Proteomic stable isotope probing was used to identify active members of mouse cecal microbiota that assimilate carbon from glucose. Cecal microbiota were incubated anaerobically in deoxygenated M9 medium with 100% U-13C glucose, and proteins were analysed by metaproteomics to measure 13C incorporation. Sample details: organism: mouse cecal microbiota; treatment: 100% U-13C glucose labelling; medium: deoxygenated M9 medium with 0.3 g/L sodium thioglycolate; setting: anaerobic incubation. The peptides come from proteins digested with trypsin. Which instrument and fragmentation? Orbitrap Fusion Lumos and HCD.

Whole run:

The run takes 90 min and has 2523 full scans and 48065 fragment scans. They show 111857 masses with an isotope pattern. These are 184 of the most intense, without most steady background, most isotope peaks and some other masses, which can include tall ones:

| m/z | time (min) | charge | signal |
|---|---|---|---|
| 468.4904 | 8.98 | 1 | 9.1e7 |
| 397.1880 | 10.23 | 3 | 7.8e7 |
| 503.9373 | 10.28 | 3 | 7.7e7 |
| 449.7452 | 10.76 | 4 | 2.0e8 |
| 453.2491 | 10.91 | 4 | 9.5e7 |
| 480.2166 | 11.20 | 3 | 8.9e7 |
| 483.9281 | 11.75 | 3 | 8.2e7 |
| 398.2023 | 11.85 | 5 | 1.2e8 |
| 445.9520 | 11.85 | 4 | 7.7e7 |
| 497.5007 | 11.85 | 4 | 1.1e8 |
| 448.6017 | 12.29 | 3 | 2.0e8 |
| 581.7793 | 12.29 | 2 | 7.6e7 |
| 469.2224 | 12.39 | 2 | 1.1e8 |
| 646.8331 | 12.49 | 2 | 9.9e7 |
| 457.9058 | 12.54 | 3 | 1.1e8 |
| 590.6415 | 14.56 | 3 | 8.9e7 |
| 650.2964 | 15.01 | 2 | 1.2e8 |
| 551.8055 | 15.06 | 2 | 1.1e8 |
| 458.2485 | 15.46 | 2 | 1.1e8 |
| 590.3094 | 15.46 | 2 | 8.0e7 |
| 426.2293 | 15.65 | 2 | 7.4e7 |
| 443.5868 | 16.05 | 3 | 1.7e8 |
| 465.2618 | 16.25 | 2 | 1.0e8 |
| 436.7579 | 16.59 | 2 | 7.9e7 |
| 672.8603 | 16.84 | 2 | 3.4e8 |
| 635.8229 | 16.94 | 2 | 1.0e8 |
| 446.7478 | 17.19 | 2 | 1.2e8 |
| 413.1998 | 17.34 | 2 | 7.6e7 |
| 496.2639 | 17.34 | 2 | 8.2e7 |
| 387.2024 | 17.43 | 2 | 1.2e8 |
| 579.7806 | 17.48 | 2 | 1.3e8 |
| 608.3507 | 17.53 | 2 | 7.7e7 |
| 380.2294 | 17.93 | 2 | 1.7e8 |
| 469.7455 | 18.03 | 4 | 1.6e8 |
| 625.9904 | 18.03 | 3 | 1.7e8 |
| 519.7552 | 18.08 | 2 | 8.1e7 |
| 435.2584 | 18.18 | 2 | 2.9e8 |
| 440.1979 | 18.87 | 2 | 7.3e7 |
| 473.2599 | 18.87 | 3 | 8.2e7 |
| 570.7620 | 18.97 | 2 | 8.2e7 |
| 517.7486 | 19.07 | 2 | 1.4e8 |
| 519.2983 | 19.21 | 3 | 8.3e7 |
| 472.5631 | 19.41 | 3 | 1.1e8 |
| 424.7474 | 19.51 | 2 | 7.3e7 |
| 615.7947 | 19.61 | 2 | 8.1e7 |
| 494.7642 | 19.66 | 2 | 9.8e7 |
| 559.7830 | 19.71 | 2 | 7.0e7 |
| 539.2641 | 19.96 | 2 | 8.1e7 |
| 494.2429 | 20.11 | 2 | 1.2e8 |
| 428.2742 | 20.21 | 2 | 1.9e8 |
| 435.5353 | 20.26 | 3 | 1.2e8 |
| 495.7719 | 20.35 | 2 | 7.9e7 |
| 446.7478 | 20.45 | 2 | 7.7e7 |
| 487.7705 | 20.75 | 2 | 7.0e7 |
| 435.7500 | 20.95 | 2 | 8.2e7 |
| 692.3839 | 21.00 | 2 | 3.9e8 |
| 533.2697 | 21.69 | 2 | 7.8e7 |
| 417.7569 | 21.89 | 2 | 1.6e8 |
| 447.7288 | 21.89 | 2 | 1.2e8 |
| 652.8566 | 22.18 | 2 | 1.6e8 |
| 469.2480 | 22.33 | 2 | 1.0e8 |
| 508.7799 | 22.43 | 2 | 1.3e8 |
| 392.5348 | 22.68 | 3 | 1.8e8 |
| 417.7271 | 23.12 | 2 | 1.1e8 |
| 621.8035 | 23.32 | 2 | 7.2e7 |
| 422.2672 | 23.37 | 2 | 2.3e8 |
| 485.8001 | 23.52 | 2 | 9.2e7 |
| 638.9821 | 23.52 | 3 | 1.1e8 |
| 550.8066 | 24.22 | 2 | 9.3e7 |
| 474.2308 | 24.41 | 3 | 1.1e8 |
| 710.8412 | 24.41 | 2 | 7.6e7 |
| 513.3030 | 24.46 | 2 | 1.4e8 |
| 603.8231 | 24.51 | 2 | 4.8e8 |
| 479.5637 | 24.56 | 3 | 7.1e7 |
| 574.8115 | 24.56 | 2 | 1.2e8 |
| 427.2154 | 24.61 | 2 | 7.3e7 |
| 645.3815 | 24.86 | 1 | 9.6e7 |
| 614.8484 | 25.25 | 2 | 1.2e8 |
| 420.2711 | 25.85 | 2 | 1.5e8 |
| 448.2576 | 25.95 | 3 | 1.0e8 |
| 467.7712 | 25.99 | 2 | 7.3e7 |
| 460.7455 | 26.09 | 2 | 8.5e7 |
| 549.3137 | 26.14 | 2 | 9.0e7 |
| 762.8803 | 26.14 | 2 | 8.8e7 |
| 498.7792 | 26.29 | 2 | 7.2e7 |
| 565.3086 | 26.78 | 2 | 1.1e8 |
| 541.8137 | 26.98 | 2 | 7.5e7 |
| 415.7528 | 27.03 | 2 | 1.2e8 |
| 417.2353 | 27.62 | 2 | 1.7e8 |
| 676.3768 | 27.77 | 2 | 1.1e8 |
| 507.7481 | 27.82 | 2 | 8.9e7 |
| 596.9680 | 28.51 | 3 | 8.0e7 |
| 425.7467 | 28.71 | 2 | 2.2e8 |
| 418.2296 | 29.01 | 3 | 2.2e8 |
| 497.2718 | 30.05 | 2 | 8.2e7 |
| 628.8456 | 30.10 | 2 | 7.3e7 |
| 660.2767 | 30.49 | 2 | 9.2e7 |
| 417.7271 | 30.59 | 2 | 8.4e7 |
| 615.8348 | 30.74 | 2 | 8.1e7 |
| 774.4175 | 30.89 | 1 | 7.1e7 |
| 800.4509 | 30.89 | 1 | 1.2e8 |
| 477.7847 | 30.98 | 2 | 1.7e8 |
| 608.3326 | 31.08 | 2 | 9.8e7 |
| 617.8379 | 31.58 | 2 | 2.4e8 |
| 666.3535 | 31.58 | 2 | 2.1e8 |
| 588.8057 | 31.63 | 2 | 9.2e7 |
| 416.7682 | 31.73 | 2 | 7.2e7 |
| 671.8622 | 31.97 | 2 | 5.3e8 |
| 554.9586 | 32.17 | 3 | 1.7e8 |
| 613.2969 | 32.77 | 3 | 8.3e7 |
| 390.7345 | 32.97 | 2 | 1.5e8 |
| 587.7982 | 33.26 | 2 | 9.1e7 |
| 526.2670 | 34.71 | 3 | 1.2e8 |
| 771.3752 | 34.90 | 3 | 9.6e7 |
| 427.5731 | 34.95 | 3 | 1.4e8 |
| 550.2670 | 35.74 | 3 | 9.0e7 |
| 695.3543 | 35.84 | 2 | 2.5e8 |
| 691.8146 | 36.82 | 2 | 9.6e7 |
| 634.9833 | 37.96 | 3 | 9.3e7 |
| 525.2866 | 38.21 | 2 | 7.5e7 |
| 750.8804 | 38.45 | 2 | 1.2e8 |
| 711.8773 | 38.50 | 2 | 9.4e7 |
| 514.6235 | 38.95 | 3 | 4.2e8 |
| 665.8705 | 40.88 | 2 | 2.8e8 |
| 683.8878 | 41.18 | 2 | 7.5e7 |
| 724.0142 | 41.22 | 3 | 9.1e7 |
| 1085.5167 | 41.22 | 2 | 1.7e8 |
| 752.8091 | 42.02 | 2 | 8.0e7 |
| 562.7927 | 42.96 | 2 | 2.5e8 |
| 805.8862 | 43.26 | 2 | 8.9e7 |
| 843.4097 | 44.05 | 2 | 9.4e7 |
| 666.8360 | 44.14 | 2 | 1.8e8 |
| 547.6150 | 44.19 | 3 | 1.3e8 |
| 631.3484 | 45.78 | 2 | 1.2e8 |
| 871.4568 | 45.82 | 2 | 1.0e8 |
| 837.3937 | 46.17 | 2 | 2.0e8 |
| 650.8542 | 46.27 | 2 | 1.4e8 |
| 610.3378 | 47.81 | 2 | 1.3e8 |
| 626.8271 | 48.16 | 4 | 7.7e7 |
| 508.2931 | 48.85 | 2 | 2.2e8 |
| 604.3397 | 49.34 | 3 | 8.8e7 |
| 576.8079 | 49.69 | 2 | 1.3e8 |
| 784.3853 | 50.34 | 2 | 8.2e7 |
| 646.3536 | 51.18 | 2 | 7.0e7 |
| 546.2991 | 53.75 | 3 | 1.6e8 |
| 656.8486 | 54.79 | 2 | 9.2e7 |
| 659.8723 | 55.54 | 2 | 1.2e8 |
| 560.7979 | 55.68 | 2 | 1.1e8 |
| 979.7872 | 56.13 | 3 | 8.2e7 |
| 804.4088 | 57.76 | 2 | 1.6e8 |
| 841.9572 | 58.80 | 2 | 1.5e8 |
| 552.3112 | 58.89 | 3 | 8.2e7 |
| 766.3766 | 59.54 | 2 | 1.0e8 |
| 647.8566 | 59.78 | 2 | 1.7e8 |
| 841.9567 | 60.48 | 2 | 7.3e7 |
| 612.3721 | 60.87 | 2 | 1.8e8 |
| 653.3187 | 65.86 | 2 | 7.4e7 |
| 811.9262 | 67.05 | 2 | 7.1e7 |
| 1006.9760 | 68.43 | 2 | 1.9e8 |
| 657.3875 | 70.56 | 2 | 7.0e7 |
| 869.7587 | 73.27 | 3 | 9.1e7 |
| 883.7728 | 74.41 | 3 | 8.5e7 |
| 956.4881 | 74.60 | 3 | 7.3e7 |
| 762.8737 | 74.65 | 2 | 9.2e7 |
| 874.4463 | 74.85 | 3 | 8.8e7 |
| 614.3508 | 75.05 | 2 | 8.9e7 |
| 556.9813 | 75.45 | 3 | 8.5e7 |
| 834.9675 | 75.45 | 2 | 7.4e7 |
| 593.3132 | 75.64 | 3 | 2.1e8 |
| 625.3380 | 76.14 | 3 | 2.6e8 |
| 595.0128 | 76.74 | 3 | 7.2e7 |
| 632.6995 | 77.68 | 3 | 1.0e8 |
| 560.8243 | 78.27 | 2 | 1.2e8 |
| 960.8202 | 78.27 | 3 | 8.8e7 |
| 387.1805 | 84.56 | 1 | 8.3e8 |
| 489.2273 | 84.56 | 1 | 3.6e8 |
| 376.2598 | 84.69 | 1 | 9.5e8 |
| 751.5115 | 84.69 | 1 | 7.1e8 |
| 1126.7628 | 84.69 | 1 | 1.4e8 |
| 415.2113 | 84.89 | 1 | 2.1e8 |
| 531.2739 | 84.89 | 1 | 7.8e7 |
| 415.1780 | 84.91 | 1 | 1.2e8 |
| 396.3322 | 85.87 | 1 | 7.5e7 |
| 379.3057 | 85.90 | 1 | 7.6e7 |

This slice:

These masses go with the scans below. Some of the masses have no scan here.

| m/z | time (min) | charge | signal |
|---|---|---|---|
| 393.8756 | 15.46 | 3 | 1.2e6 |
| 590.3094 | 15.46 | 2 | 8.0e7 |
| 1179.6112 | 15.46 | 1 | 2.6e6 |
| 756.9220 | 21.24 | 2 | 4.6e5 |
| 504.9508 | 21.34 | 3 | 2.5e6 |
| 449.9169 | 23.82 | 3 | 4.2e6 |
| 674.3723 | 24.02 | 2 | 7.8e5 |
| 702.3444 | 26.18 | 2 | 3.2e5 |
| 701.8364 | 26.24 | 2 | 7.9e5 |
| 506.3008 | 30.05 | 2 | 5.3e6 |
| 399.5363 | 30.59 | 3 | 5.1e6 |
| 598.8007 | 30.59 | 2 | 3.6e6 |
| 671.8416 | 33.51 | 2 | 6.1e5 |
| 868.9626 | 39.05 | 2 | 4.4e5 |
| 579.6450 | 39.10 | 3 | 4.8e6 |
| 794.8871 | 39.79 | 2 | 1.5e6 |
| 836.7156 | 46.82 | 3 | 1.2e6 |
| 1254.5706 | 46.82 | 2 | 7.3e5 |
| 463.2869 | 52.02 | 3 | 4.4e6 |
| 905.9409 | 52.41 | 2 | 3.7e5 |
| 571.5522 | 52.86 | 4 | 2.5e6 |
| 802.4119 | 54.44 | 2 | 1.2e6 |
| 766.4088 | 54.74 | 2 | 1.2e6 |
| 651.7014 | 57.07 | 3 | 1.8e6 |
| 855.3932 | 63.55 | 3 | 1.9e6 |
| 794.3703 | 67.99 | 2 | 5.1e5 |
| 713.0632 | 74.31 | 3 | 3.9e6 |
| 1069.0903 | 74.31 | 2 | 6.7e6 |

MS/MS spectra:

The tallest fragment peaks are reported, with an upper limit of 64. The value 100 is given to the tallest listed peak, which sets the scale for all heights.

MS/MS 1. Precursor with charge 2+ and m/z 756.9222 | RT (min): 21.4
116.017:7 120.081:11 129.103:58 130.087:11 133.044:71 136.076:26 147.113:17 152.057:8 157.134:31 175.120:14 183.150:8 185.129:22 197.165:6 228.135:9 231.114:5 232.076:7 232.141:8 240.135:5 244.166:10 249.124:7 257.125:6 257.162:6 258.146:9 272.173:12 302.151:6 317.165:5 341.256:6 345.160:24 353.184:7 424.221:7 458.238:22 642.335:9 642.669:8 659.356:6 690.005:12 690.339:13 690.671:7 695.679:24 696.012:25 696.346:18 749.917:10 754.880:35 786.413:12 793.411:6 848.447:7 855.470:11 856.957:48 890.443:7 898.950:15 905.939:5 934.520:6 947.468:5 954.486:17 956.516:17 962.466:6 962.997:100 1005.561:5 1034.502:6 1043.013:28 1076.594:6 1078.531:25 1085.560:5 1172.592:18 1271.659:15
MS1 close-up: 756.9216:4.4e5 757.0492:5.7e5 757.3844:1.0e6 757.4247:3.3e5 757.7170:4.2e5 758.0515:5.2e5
Assigned peaks: 175.120 -> y1+, 232.141 -> y2+, 341.256 -> b3+, 458.238 -> y4+, 786.413 -> y7+, 956.516 -> y9+, 1085.560 -> y10+, 1172.592 -> y11+, 1271.659 -> y12+
Call: KIVSEGLTQVPEGR
Probability: 0.90
Competing matches: none

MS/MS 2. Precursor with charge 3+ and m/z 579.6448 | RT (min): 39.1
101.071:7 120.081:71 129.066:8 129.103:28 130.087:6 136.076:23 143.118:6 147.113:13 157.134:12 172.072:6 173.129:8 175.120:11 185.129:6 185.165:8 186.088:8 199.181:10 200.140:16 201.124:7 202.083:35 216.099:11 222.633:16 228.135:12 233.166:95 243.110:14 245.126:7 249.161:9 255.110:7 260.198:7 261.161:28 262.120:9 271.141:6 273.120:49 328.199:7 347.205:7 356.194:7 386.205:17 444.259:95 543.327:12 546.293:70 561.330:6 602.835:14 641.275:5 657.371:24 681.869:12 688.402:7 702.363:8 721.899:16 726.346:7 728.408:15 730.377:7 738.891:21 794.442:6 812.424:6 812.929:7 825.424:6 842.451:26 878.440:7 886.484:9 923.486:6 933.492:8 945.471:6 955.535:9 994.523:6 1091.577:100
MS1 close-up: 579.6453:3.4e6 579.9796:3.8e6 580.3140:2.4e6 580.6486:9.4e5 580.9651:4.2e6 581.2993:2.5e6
Assigned peaks: 101.071 -> Imm-Q, 120.081 -> Imm-F, 129.103 -> y1-H2O+, 130.087 -> y1-NH3+, 136.076 -> Imm-Y, 147.113 -> y1+, 157.134 -> AI-CO internal, 185.129 -> AI internal, 202.083 -> NS internal, 233.166 -> a2+, 255.110 -> NSA-H2O internal, 261.161 -> b2+, 262.120 -> FN internal, 273.120 -> NSA internal, 347.205 -> a3+, 386.205 -> KEQ internal, 546.293 -> y9++, 602.835 -> y10++, 681.869 -> y12++, 730.377 -> y13-NH3++, 738.891 -> y13++, 794.442 -> y6+, 812.424 -> y14++, 812.929 -> y14++ iso1, 923.486 -> y7+, 994.523 -> y8+, 1091.577 -> y9+
Call: LFNSAIPAEVKEQYK
Probability: 0.99
Competing matches: none

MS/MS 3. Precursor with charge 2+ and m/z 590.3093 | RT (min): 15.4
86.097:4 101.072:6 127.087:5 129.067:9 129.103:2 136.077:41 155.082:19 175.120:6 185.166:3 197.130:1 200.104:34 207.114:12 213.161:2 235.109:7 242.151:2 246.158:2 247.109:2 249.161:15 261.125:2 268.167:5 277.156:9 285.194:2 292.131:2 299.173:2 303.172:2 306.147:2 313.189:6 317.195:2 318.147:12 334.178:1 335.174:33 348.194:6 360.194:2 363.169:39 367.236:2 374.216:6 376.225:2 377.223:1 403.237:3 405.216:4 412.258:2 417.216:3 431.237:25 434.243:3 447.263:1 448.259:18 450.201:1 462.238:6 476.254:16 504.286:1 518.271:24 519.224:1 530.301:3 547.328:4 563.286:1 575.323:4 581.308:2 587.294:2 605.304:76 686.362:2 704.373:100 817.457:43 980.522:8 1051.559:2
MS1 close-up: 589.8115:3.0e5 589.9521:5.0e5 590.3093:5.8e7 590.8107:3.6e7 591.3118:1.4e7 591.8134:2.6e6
Assigned peaks: 86.097 -> Imm-L/I, 101.072 -> a2+, 129.067 -> b2+, 136.077 -> Imm-Y, 175.120 -> y1+, 185.166 -> IV-CO internal, 200.104 -> b3+, 207.114 -> AY-CO internal, 213.161 -> IV internal, 235.109 -> AY internal, 246.158 -> y2+, 249.161 -> YI-CO internal, 277.156 -> YI internal, 306.147 -> AAY internal, 317.195 -> y3+, 335.174 -> a4+, 348.194 -> AYI internal, 363.169 -> b4+, 374.216 -> y4+, 376.225 -> YIV internal, 431.237 -> y5+, 447.263 -> AYIV internal, 448.259 -> a5+, 476.254 -> b5+, 518.271 -> y6+, 547.328 -> a6+, 575.323 -> b6+, 581.308 -> prec-H2O++, 587.294 -> y7-H2O+, 605.304 -> y7+, 686.362 -> y8-H2O+, 704.373 -> y8+, 817.457 -> y9+, 980.522 -> y10+, 1051.559 -> y11+
Call: GAAYIVSSGGAAR
Probability: 0.99
Competing matches: none

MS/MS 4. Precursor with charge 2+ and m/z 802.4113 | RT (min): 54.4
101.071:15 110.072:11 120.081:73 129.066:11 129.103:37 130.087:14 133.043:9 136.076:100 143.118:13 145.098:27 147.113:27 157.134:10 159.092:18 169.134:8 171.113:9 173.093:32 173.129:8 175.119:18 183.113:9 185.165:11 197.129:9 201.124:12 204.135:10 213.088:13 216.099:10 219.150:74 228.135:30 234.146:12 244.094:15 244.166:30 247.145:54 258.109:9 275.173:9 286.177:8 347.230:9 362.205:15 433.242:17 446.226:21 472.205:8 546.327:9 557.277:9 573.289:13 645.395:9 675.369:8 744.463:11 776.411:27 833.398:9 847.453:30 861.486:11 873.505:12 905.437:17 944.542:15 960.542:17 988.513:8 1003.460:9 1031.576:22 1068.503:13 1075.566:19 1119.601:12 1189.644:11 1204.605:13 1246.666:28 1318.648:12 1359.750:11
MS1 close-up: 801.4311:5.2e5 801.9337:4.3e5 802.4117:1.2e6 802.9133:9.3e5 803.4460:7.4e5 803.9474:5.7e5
Assigned peaks: 129.103 -> y1-H2O+, 130.087 -> y1-NH3+, 145.098 -> a2+, 147.113 -> y1+, 173.093 -> b2+, 204.135 -> y2+, 216.099 -> SAG internal, 275.173 -> y3+, 286.177 -> b3+, 362.205 -> y4+, 433.242 -> y5+, 472.205 -> LNED internal, 546.327 -> y6+, 675.369 -> y7+, 776.411 -> y8+, 847.453 -> y9+, 960.542 -> y10+, 1075.566 -> y11+, 1204.605 -> y12+, 1318.648 -> y13+
Call: TALNEDLATEIASAGK
Probability: 0.99
Competing matches: none

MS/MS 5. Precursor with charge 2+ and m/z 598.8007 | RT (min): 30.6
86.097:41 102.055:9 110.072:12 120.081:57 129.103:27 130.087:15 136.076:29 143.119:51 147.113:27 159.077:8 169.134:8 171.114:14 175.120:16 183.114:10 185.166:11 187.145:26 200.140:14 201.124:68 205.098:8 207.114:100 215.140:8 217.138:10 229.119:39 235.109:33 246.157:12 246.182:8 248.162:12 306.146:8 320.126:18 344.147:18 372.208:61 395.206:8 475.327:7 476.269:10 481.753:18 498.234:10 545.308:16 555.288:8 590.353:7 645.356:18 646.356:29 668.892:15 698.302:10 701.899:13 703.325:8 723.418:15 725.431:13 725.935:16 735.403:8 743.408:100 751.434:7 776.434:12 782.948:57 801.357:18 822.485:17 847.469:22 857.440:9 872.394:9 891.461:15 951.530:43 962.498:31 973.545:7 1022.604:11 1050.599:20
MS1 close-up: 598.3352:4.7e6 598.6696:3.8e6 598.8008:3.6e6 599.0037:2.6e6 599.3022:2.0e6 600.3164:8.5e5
Assigned peaks: 120.081 -> Imm-F, 129.103 -> y1-H2O+, 130.087 -> y1-NH3+, 147.113 -> y1+, 207.114 -> a2+, 235.109 -> b2+, 248.162 -> y2+, 306.146 -> b3+, 475.327 -> y4+, 481.753 -> y8++, 555.288 -> y9++, 590.353 -> y5+, 776.434 -> y6+, 891.461 -> y7+, 962.498 -> y8+
Call: SFADWDKVTK
Probability: 0.99
Competing matches: none
Apparently also in the isolation window: VEDLGRPIAVPTGNQVK [z=3] - 229.119 -> b2+, 246.182 -> y2+, 344.147 -> b3+, 545.308 -> y5+, 646.356 -> y6+, 743.408 -> y7+, 951.530 -> b9+, 1050.599 -> b10+

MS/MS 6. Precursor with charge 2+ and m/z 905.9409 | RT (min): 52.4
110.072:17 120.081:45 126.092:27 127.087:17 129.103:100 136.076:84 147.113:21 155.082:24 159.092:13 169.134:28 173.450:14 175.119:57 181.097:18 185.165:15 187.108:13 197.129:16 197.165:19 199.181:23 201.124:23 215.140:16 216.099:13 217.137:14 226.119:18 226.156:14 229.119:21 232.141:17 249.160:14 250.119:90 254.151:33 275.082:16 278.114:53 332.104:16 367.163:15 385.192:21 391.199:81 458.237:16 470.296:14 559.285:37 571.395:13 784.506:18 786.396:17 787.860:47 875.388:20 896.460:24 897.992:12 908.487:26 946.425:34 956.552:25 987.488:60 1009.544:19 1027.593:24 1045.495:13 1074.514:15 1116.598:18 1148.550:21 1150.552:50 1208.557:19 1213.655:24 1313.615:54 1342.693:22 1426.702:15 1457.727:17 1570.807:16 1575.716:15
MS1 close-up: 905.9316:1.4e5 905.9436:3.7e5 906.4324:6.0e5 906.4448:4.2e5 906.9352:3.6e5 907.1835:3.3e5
Assigned peaks: 127.087 -> a2+, 136.076 -> Imm-Y, 155.082 -> b2+, 175.119 -> y1+, 226.156 -> a3+, 254.151 -> b3+, 385.192 -> b4+, 987.488 -> y9+, 1150.552 -> y10+, 1313.615 -> y11+, 1426.702 -> y12+
Call: GPVMIYYGQELGEQAR
Probability: 0.90
Competing matches: none

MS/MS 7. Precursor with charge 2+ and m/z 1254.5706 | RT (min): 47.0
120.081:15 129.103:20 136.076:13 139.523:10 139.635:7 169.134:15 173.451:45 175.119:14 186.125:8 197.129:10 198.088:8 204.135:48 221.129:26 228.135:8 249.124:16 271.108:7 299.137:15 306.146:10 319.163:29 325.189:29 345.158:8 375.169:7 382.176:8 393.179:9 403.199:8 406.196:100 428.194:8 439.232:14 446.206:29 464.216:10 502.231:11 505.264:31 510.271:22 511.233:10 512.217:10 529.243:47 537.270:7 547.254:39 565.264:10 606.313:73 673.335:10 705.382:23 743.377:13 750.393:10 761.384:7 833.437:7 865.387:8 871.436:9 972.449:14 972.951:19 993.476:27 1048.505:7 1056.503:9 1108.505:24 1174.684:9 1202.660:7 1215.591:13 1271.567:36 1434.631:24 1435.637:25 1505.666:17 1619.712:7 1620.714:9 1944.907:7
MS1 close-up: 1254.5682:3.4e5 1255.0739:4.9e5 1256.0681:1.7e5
Assigned peaks: 120.081 -> Imm-F, 129.103 -> y1-H2O+, 136.076 -> Imm-Y, 169.134 -> PV-CO internal, 186.125 -> y2-H2O+, 197.129 -> PV internal, 204.135 -> y2+, 221.129 -> a2+, 228.135 -> VQ internal, 249.124 -> b2+, 306.146 -> b3+, 319.163 -> y3+, 325.189 -> PVQ internal, 375.169 -> b4-H2O+, 393.179 -> b4+, 406.196 -> y4+, 439.232 -> PVQN internal, 446.206 -> b5-H2O+, 464.216 -> b5+, 505.264 -> y5+, 510.271 -> PVQNA internal, 512.217 -> NAYY internal, 537.270 -> a6+, 547.254 -> b6-H2O+, 565.264 -> b6+, 606.313 -> y6+, 673.335 -> PVQNAY internal, 705.382 -> y7+, 743.377 -> b8-H2O+, 761.384 -> b8+, 833.437 -> y8+, 865.387 -> y15-H2O++, 871.436 -> b9-H2O+, 972.449 -> y17++, 972.951 -> y17++ iso1, 993.476 -> y9+, 1108.505 -> y10+, 1271.567 -> y11+, 1434.631 -> y12+, 1435.637 -> y12+ iso1, 1505.666 -> y13+, 1619.712 -> y14+, 1620.714 -> y14+ iso1
Call: TFGSATPVQNAYYDC[Carbamidomethyl]QVTVSDGK
Probability: 0.99
Competing matches: none

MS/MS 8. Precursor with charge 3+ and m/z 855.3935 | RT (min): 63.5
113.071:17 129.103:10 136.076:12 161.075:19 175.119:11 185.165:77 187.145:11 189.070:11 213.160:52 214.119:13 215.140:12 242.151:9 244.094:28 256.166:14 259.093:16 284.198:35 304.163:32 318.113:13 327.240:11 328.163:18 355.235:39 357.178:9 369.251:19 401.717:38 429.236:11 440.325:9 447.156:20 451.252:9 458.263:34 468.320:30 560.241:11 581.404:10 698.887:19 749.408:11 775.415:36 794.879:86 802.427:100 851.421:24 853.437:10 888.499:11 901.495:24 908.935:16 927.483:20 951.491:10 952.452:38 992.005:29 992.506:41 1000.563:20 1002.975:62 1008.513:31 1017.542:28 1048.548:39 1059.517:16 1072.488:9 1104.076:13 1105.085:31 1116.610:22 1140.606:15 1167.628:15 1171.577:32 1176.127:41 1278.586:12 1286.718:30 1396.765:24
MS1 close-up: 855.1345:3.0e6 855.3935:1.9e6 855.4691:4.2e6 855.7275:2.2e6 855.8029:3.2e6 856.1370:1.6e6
Assigned peaks: 161.075 -> a2+, 175.119 -> y1+, 189.070 -> b2+, 304.163 -> y2+, 318.113 -> b3+, 447.156 -> b4+, 458.263 -> TKDL internal, 560.241 -> b5+, 794.879 -> y14++, 851.421 -> y15++, 908.935 -> y16++, 952.452 -> y17++, 1002.975 -> y18++, 1059.517 -> y19++, 1278.586 -> y11+
Call: GMEELTSDIPNVSEDATKDLDER
Probability: 0.99
Competing matches: none
Apparently also in the isolation window: IVAALLENNQTPEGIVVPEC[Carbamidomethyl]LRK [z=3] - 213.160 -> b2+, 284.198 -> b3+, 355.235 -> b4+, 468.320 -> b5+, 581.404 -> b6+, 802.427 -> y6+, 901.495 -> y7+, 1000.563 -> y8+, 1396.765 -> y12+

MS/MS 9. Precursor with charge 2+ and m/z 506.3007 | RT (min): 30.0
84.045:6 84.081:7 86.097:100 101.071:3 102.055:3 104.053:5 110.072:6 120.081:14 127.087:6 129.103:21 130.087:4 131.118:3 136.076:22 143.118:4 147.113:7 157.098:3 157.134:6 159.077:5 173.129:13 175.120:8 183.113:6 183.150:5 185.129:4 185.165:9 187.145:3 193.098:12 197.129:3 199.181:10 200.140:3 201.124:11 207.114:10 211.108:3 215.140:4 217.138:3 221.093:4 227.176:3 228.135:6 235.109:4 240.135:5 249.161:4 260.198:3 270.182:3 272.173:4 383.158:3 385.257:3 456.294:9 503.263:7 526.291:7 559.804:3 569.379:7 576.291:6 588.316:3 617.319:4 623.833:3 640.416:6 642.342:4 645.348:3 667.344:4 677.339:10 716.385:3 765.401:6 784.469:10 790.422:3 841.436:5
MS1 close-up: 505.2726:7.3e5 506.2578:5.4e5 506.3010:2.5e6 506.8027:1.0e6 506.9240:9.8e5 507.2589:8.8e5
Assigned peaks: 86.097 -> Imm-L/I, 175.120 -> y1+, 200.140 -> a2+, 211.108 -> b2-NH3+, 228.135 -> b2+, 272.173 -> y2+, 385.257 -> y3+, 456.294 -> y4+, 569.379 -> y5+, 640.416 -> y6+, 784.469 -> y8+
Call: LNGSALALPR
Probability: 0.95
Competing matches: none

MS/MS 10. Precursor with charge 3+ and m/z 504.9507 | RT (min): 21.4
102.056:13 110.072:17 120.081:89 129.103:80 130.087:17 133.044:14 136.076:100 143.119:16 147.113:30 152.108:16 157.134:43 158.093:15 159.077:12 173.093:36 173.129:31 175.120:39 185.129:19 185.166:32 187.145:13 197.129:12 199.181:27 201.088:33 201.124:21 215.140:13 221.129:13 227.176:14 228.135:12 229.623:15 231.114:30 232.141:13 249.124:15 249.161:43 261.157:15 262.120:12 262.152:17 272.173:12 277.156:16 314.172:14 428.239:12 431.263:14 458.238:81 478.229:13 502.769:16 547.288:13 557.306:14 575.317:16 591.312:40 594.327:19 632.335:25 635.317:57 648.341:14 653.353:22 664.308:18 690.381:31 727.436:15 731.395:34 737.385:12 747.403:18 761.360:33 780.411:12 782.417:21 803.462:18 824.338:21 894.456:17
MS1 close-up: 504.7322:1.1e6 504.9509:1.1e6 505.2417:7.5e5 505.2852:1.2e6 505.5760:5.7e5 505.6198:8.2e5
The same neutral mass as scan 1, in a different charge state and at about the same time. The peaks in common include that scan's y1+, y2+ and y4+.
Assigned peaks: 102.056 -> Imm-E, 158.093 -> y1-NH3+, 175.120 -> y1+, 229.623 -> y4++, 232.141 -> y2+, 458.238 -> y4+, 557.306 -> y5+, 727.436 -> b7+
Call: KIVSEGLTQVPEGR
Probability: 0.90
Competing matches: none

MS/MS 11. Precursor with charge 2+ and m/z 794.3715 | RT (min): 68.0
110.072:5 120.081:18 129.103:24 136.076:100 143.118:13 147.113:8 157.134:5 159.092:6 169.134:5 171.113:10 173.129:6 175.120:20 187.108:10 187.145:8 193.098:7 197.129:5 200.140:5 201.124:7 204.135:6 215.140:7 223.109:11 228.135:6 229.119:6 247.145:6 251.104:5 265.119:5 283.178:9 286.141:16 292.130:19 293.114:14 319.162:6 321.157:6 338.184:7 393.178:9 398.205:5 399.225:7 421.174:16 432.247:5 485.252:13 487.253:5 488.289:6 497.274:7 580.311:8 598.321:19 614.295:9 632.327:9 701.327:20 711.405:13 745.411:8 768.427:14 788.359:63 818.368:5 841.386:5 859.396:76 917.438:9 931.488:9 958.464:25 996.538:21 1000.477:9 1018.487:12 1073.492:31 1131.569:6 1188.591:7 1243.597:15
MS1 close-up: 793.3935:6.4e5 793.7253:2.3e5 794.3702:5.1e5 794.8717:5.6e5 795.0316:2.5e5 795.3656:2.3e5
Assigned peaks: 120.081 -> Imm-F, 129.103 -> y1-H2O+, 136.076 -> Imm-Y, 147.113 -> y1+, 159.092 -> Imm-W, 187.108 -> y2-NH3+, 204.135 -> y2+, 223.109 -> a2+, 251.104 -> b2+, 286.141 -> IDG internal, 319.162 -> y3+, 432.247 -> y4+, 632.327 -> y6+, 745.411 -> y7+, 931.488 -> y8+
Call: YSGDSFWIAEIDGK
Probability: 0.99
Competing matches: none

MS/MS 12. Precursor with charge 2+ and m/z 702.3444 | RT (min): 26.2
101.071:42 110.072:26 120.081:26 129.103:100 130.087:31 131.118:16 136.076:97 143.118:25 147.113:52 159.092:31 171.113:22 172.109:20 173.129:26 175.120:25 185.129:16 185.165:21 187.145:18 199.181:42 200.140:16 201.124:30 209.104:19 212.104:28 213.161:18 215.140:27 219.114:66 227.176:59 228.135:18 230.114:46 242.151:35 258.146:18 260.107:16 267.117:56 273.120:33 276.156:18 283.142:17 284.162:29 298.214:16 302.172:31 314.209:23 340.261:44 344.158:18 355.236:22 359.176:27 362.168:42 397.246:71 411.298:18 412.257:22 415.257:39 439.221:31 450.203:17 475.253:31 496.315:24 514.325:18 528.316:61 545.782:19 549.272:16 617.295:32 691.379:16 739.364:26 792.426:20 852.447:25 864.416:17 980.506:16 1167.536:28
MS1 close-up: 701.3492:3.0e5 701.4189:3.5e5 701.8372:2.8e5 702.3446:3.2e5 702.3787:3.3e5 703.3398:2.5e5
Assigned peaks: 101.071 -> Imm-Q, 129.103 -> y1-H2O+, 130.087 -> y1-NH3+, 136.076 -> Imm-Y, 147.113 -> y1+, 258.146 -> y2-H2O+, 267.117 -> a2+, 276.156 -> y2+, 439.221 -> y3+, 545.782 -> y9-H2O++, 739.364 -> y6+, 852.447 -> y7+, 980.506 -> y8+
Call: YMQQINSVYEK as its M+1 isotope
Probability: 0.90
Competing matches: none

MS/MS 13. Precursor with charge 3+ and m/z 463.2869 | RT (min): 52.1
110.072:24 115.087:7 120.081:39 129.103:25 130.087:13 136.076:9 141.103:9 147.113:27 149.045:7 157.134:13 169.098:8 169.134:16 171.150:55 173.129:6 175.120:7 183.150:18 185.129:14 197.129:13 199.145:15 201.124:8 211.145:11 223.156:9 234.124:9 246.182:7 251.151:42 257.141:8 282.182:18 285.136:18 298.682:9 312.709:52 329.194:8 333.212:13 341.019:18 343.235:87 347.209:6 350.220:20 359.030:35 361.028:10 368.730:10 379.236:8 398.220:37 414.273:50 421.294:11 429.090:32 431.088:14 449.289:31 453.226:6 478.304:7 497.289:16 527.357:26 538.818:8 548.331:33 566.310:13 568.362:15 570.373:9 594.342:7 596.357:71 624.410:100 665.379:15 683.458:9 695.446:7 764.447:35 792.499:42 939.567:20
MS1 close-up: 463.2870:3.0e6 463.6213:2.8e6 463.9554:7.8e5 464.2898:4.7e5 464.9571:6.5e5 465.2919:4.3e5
Assigned peaks: 110.072 -> Imm-H, 120.081 -> Imm-F, 129.103 -> y1-H2O+, 130.087 -> y1-NH3+, 141.103 -> PA-CO internal, 147.113 -> y1+, 157.134 -> LA-CO internal, 169.098 -> PA internal, 169.134 -> PV-CO internal, 171.150 -> a2+, 183.150 -> PL-CO internal, 185.129 -> LA internal, 197.129 -> PV internal, 199.145 -> b2+, 211.145 -> PL internal, 223.156 -> LH-CO internal, 246.182 -> y2+, 251.151 -> LH internal, 257.141 -> HF-CO internal, 282.182 -> APL internal, 285.136 -> HF internal, 298.682 -> b5++, 312.709 -> y6++, 343.235 -> y3+, 347.209 -> b6++, 350.220 -> VLH internal, 379.236 -> PAPL internal, 398.220 -> LHF internal, 414.273 -> y4+, 421.294 -> a4+, 449.289 -> b4+, 453.226 -> HFPA internal, 478.304 -> PLAPV internal, 497.289 -> VLHF internal, 527.357 -> y5+, 538.818 -> y10++, 568.362 -> a5+, 596.357 -> b5+, 624.410 -> y6+, 695.446 -> y7+, 764.447 -> b7+, 792.499 -> y8+, 939.567 -> y9+
Call: VVLHFPAPLAPVK
Probability: 0.99
Competing matches: none

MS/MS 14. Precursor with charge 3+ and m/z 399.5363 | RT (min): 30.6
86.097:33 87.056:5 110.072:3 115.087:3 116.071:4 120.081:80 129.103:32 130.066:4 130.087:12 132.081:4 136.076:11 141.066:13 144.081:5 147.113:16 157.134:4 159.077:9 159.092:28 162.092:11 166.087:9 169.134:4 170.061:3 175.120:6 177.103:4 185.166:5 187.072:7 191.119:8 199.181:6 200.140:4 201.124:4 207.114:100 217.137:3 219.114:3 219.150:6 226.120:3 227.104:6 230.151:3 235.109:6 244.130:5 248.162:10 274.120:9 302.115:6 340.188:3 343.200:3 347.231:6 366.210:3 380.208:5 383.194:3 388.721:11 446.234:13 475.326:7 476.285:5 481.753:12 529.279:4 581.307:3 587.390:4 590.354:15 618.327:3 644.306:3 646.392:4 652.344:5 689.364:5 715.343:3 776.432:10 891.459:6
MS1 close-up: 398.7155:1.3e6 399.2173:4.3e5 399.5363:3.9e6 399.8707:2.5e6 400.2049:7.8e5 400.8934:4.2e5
Same neutral mass as scan 5, at another charge and at about the same time. The peaks in common include that scan's b2+, y1+, y2+, y4+, y5+, y6+, y7+ and y8++.
Assigned peaks: 116.071 -> y2-NH3++, 120.081 -> Imm-F, 129.103 -> y1-H2O+, 130.087 -> y1-NH3+, 147.113 -> y1+, 159.077 -> AD-CO internal, 159.092 -> Imm-W, 187.072 -> AD internal, 191.119 -> FA-CO internal, 201.124 -> VT internal, 207.114 -> a2+, 219.114 -> FA internal, 230.151 -> y2-H2O+, 235.109 -> b2+, 244.130 -> DK internal, 248.162 -> y2+, 274.120 -> DW-CO internal, 302.115 -> DW internal, 343.200 -> DKV internal, 347.231 -> y3+, 380.208 -> y6-NH3++, 388.721 -> y6++, 446.234 -> y7++, 475.326 -> y4+, 481.753 -> y8++, 529.279 -> WDKV internal, 590.354 -> y5+, 776.432 -> y6+, 891.459 -> y7+
Call: SFADWDKVTK
Probability: 0.99
Competing matches: none

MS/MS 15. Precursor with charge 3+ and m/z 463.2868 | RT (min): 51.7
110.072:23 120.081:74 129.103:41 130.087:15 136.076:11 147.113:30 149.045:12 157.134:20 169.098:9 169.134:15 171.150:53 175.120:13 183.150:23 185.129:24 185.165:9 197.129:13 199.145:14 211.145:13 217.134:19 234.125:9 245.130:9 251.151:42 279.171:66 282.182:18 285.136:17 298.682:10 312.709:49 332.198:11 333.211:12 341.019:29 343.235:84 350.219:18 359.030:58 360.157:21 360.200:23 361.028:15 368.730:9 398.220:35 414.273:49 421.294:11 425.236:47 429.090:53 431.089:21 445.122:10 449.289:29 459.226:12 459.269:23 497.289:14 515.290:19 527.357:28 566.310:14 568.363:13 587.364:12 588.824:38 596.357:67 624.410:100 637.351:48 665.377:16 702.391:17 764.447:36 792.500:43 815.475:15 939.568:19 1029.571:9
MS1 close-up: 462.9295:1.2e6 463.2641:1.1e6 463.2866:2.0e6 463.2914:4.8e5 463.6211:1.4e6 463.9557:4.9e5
The same precursor as scan 13 and at about the same time. Shared peaks include that scan's y1+, y3+, y4+, y5+, y6+, y6++, y8+ and y9+.
Assigned peaks: 110.072 -> Imm-H, 120.081 -> Imm-F, 129.103 -> y1-H2O+, 130.087 -> y1-NH3+, 147.113 -> y1+, 157.134 -> LA-CO internal, 169.098 -> PA internal, 169.134 -> PV-CO internal, 171.150 -> a2+, 183.150 -> PL-CO internal, 185.129 -> LA internal, 197.129 -> PV internal, 199.145 -> b2+, 211.145 -> PL internal, 217.134 -> FP-CO internal, 245.130 -> FP internal, 251.151 -> LH internal, 282.182 -> APL internal, 285.136 -> HF internal, 298.682 -> b5++, 312.709 -> y6++, 343.235 -> y3+, 350.219 -> VLH internal, 398.220 -> LHF internal, 414.273 -> y4+, 421.294 -> a4+, 449.289 -> b4+, 497.289 -> VLHF internal, 527.357 -> y5+, 568.363 -> a5+, 596.357 -> b5+, 624.410 -> y6+, 764.447 -> b7+, 792.500 -> y8+, 939.568 -> y9+
Call: VVLHFPAPLAPVK
Probability: 0.99
Competing matches: none

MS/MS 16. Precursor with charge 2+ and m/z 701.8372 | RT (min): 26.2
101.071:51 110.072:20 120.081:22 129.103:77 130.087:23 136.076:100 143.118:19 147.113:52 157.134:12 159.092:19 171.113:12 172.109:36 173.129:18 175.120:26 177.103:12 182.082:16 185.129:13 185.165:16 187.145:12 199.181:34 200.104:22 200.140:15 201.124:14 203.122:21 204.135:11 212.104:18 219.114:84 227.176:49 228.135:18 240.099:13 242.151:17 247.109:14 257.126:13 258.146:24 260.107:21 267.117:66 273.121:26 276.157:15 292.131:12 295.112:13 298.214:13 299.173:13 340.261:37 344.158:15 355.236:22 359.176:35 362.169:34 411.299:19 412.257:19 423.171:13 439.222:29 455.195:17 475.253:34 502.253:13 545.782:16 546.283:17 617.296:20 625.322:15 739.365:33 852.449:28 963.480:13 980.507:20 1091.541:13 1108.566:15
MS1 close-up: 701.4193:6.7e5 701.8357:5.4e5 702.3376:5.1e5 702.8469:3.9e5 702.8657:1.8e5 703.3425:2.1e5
Assigned peaks: 101.071 -> Imm-Q, 129.103 -> y1-H2O+, 130.087 -> y1-NH3+, 136.076 -> Imm-Y, 147.113 -> y1+, 258.146 -> y2-H2O+, 267.117 -> a2+, 276.157 -> y2+, 295.112 -> b2+, 423.171 -> b3+, 439.222 -> y3+, 545.782 -> y9-H2O++, 546.283 -> y9-H2O++ iso1, 625.322 -> y5+, 739.365 -> y6+, 852.449 -> y7+, 963.480 -> y8-NH3+, 980.507 -> y8+, 1091.541 -> y9-NH3+, 1108.566 -> y9+
Call: YMQQINSVYEK
Probability: 0.99
Competing matches: none

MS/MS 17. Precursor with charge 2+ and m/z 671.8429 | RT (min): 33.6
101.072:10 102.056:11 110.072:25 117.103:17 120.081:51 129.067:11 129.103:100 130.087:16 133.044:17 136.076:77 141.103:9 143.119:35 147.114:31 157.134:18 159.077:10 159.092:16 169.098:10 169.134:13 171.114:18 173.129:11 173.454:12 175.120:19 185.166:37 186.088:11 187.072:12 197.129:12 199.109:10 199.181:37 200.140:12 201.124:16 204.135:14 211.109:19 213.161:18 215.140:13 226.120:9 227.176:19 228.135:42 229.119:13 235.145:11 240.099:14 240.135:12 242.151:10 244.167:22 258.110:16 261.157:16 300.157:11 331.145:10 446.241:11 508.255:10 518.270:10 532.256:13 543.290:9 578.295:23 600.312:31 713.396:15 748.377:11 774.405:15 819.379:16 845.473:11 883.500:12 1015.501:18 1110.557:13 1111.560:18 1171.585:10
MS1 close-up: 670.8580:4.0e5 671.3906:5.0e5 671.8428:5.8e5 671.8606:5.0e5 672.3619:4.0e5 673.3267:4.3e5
Assigned peaks: 102.056 -> Imm-E, 129.103 -> y1-H2O+, 130.087 -> y1-NH3+, 133.044 -> Imm-C(cam), 147.114 -> y1+, 159.077 -> a2+, 187.072 -> b2+, 204.135 -> y2+, 300.157 -> b3+, 446.241 -> y5+, 543.290 -> y6+, 600.312 -> y7+, 713.396 -> y8+, 883.500 -> y10+
Call: GEIC[Carbamidomethyl]GLLGPNGAGK
Probability: 0.90
Competing matches: none

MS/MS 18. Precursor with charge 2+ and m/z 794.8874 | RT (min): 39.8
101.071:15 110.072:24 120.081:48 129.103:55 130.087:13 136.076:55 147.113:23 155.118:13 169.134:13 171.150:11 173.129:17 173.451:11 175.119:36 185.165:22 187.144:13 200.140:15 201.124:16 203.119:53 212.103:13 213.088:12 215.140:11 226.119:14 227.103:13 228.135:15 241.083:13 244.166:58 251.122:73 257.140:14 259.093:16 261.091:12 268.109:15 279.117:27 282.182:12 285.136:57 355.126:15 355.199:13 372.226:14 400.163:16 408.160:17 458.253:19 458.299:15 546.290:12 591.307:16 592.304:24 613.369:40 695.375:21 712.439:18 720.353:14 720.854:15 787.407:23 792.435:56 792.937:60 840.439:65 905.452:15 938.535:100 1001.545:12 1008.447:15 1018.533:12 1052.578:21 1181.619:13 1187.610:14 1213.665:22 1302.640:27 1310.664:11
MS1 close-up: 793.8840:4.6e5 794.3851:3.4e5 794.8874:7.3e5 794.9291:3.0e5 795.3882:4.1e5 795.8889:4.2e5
Assigned peaks: 101.071 -> Imm-Q, 120.081 -> Imm-F, 129.103 -> y1-H2O+, 130.087 -> y1-NH3+, 147.113 -> y1+, 228.135 -> VGA internal, 244.166 -> y2+, 251.122 -> a2+, 279.117 -> b2+, 355.199 -> y3-NH3+, 372.226 -> y3+, 408.160 -> b3+, 613.369 -> y6+, 712.439 -> y7+, 938.535 -> y9+, 1052.578 -> y10+, 1181.619 -> y11+, 1310.664 -> y12+
Call: FMEENPEVGALQPK
Probability: 0.99
Competing matches: none
Apparently also in the isolation window: FHDGETITVEPWR [z=2] - 175.119 -> y1+, 285.136 -> b2+, 400.163 -> b3+, 458.253 -> y3+, 787.407 -> y6+, 1001.545 -> y8+, 1187.610 -> y10+, 1302.640 -> y11+

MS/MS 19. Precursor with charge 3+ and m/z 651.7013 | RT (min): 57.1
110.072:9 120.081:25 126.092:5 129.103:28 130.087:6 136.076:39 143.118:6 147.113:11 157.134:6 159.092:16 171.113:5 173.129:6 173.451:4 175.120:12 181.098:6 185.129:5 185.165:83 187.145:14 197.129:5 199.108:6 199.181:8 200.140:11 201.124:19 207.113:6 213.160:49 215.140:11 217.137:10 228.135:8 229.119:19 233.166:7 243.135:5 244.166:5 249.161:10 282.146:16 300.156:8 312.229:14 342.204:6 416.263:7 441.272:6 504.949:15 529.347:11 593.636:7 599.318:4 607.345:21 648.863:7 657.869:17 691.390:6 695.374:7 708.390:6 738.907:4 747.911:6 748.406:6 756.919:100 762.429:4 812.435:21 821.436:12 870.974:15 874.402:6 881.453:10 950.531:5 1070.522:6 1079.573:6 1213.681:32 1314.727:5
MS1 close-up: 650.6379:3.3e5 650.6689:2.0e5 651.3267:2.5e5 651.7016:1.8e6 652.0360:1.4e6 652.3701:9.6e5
Assigned peaks: 171.113 -> PT-CO internal, 175.120 -> y1+, 181.098 -> PT-H2O internal, 185.165 -> a2+, 187.145 -> TL-CO internal, 197.129 -> TL-H2O internal, 199.108 -> PT internal, 200.140 -> y3-NH3++, 201.124 -> VE-CO internal, 213.160 -> b2+, 215.140 -> TL internal, 229.119 -> VE internal, 243.135 -> LE internal, 282.146 -> PTT-H2O internal, 300.156 -> PTT internal, 312.229 -> b3+, 342.204 -> IVE internal, 441.272 -> b4+, 607.345 -> y10++, 648.863 -> y11-H2O++, 657.869 -> y11++, 708.390 -> y12++, 747.911 -> y13-H2O++, 748.406 -> y13-NH3++, 756.919 -> y13++, 812.435 -> y14-H2O++, 821.436 -> y14++, 870.974 -> y15++, 1213.681 -> y10+, 1314.727 -> y11+
Call: VIVEPTTPDETLEILKR
Probability: 0.90
Competing matches: none

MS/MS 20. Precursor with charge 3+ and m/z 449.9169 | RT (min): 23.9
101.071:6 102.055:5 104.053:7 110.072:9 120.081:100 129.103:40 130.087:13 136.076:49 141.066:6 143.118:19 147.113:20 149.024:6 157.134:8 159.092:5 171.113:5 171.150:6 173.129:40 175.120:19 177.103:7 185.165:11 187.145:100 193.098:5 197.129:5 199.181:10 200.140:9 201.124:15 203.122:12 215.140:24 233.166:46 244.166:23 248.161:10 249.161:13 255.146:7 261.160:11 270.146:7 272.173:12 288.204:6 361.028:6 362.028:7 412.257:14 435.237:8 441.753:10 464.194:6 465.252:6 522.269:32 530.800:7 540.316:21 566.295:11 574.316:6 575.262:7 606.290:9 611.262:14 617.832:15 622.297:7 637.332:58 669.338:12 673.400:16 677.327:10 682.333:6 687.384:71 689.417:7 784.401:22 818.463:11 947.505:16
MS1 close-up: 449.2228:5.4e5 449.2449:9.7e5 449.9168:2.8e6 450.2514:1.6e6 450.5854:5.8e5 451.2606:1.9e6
Assigned peaks: 102.055 -> Imm-E, 129.103 -> y1-H2O+, 130.087 -> y1-NH3+, 147.113 -> y1+, 173.129 -> a2+, 201.124 -> b2+, 248.161 -> y2+, 270.146 -> b3-H2O+, 465.252 -> y8-H2O++, 530.800 -> y9++, 574.316 -> y10++, 617.832 -> y11++, 689.417 -> y6+, 818.463 -> y7+, 947.505 -> y8+
Call: ISSIEEAEKITK
Probability: 0.99
Competing matches: none

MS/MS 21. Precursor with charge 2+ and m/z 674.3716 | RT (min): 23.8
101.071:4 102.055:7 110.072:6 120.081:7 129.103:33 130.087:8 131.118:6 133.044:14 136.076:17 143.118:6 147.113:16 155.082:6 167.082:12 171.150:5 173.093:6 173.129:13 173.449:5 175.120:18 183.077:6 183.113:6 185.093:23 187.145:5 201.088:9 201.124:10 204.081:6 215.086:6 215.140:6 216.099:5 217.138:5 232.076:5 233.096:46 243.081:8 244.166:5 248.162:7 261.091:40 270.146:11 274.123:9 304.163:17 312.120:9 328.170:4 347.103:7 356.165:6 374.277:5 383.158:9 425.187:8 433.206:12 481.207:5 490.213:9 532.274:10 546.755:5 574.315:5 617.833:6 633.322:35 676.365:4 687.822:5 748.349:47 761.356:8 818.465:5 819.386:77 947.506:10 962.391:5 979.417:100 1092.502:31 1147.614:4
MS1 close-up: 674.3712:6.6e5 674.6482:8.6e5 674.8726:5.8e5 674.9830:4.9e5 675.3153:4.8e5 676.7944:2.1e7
The same neutral mass as scan 20, at another charge and at about the same time. Shared peaks include scan 20's b2+, y1+, y2+, y7+, y8+, y10++ and y11++.
Assigned peaks: 102.055 -> Imm-E, 129.103 -> y1-H2O+, 130.087 -> y1-NH3+, 147.113 -> y1+, 173.129 -> a2+, 183.113 -> b2-H2O+, 201.124 -> b2+, 248.162 -> y2+, 270.146 -> b3-H2O+, 574.315 -> y10++, 617.833 -> y11++, 818.465 -> y7+, 947.506 -> y8+, 1147.614 -> y10+
Call: ISSIEEAEKITK
Probability: 0.90
Competing matches: none

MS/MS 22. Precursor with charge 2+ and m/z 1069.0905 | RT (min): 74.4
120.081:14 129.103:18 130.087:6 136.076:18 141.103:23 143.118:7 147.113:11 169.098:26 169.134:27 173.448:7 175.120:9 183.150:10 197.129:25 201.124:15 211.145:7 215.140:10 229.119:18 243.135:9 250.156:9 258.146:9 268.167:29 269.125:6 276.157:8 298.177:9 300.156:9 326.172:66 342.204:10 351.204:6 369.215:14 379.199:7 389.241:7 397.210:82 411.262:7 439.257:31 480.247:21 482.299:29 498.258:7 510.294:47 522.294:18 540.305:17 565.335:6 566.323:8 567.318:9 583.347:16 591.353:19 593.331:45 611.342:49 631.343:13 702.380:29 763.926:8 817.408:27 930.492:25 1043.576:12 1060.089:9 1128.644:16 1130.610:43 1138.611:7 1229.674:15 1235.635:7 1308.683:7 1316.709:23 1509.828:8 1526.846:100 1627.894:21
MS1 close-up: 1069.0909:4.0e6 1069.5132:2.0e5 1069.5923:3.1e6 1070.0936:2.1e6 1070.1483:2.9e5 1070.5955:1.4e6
Assigned peaks: 129.103 -> y1-H2O+, 130.087 -> y1-NH3+, 141.103 -> a2+, 147.113 -> y1+, 169.098 -> b2+, 169.134 -> PV-CO internal, 183.150 -> PL-CO internal, 197.129 -> PV internal, 201.124 -> LS internal, 211.145 -> PL internal, 215.140 -> LT internal, 229.119 -> VE internal, 243.135 -> EL internal, 250.156 -> b3-H2O+, 258.146 -> y2-H2O+, 268.167 -> b3+, 276.157 -> y2+, 298.177 -> PLS internal, 300.156 -> IDA internal, 326.172 -> PVE internal, 342.204 -> VEL internal, 369.215 -> a4+, 379.199 -> b4-H2O+, 389.241 -> y3+, 397.210 -> b4+, 439.257 -> PVEL internal, 482.299 -> a5+, 510.294 -> b5+, 540.305 -> PVELT internal, 583.347 -> a6+, 593.331 -> b6-H2O+, 611.342 -> b6+, 631.343 -> y5+, 702.380 -> y6+, 763.926 -> y14++, 817.408 -> y7+, 930.492 -> y8+, 1043.576 -> y9+, 1060.089 -> prec-H2O++, 1130.610 -> y10+, 1229.674 -> y11+, 1316.709 -> y12+, 1509.828 -> y14-NH3+, 1526.846 -> y14+, 1627.894 -> y15+
Call: APVELTPLSVSIIDANQIEK
Probability: 0.99
Competing matches: none

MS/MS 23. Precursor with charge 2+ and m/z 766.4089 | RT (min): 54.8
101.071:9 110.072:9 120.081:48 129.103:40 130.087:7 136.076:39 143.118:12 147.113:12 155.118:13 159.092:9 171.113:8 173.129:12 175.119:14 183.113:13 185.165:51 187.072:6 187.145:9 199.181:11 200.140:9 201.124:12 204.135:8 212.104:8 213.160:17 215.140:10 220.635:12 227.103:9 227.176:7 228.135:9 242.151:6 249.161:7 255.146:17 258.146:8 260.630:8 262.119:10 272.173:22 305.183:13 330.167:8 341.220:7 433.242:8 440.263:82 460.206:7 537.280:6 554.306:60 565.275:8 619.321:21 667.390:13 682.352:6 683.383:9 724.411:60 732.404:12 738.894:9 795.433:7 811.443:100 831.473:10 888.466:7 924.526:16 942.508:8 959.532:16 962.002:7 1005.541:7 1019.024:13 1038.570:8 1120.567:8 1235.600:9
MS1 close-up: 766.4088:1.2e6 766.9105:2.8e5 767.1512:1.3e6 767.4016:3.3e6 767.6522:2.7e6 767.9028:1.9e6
Assigned peaks: 101.071 -> Imm-Q, 129.103 -> y1-H2O+, 130.087 -> y1-NH3+, 147.113 -> y1+, 159.092 -> Imm-W, 173.129 -> a2+, 183.113 -> b2-H2O+, 201.124 -> b2+, 204.135 -> y2+, 305.183 -> y3+, 433.242 -> y4+, 460.206 -> b5+, 619.321 -> y5+, 732.404 -> y6+, 831.473 -> y7+, 942.508 -> y8-NH3+, 959.532 -> y8+
Call: LSDSGIQVIWQTGK
Probability: 0.99
Competing matches: none

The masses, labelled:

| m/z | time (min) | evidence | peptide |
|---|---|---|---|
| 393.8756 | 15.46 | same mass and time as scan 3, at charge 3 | GAAYIVSSGGAAR |
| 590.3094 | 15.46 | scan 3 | GAAYIVSSGGAAR |
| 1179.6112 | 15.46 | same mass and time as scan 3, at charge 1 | GAAYIVSSGGAAR |
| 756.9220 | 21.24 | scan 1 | KIVSEGLTQVPEGR |
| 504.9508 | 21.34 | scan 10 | KIVSEGLTQVPEGR |
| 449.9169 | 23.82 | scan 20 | ISSIEEAEKITK |
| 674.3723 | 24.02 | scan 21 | ISSIEEAEKITK |
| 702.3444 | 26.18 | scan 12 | YMQQINSVYEK as its M+1 isotope |
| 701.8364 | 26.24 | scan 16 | YMQQINSVYEK |
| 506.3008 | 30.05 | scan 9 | LNGSALALPR |
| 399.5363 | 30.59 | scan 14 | SFADWDKVTK |
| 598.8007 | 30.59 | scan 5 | SFADWDKVTK |
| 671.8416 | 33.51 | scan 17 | GEIC[Carbamidomethyl]GLLGPNGAGK |
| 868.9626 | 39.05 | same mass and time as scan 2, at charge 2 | LFNSAIPAEVKEQYK |
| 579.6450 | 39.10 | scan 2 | LFNSAIPAEVKEQYK |
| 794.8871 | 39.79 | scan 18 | FMEENPEVGALQPK |
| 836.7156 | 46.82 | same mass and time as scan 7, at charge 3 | TFGSATPVQNAYYDC[Carbamidomethyl]QVTVSDGK |
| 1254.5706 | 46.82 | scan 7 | TFGSATPVQNAYYDC[Carbamidomethyl]QVTVSDGK |
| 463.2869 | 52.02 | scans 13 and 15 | VVLHFPAPLAPVK |
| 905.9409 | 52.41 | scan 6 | GPVMIYYGQELGEQAR |
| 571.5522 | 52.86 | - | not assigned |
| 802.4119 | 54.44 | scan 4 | TALNEDLATEIASAGK |
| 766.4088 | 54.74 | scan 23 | LSDSGIQVIWQTGK |
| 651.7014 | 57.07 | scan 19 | VIVEPTTPDETLEILKR |
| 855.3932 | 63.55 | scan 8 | GMEELTSDIPNVSEDATKDLDER |
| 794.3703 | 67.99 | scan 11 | YSGDSFWIAEIDGK |
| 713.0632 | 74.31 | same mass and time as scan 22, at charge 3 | APVELTPLSVSIIDANQIEK |
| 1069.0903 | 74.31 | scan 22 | APVELTPLSVSIIDANQIEK |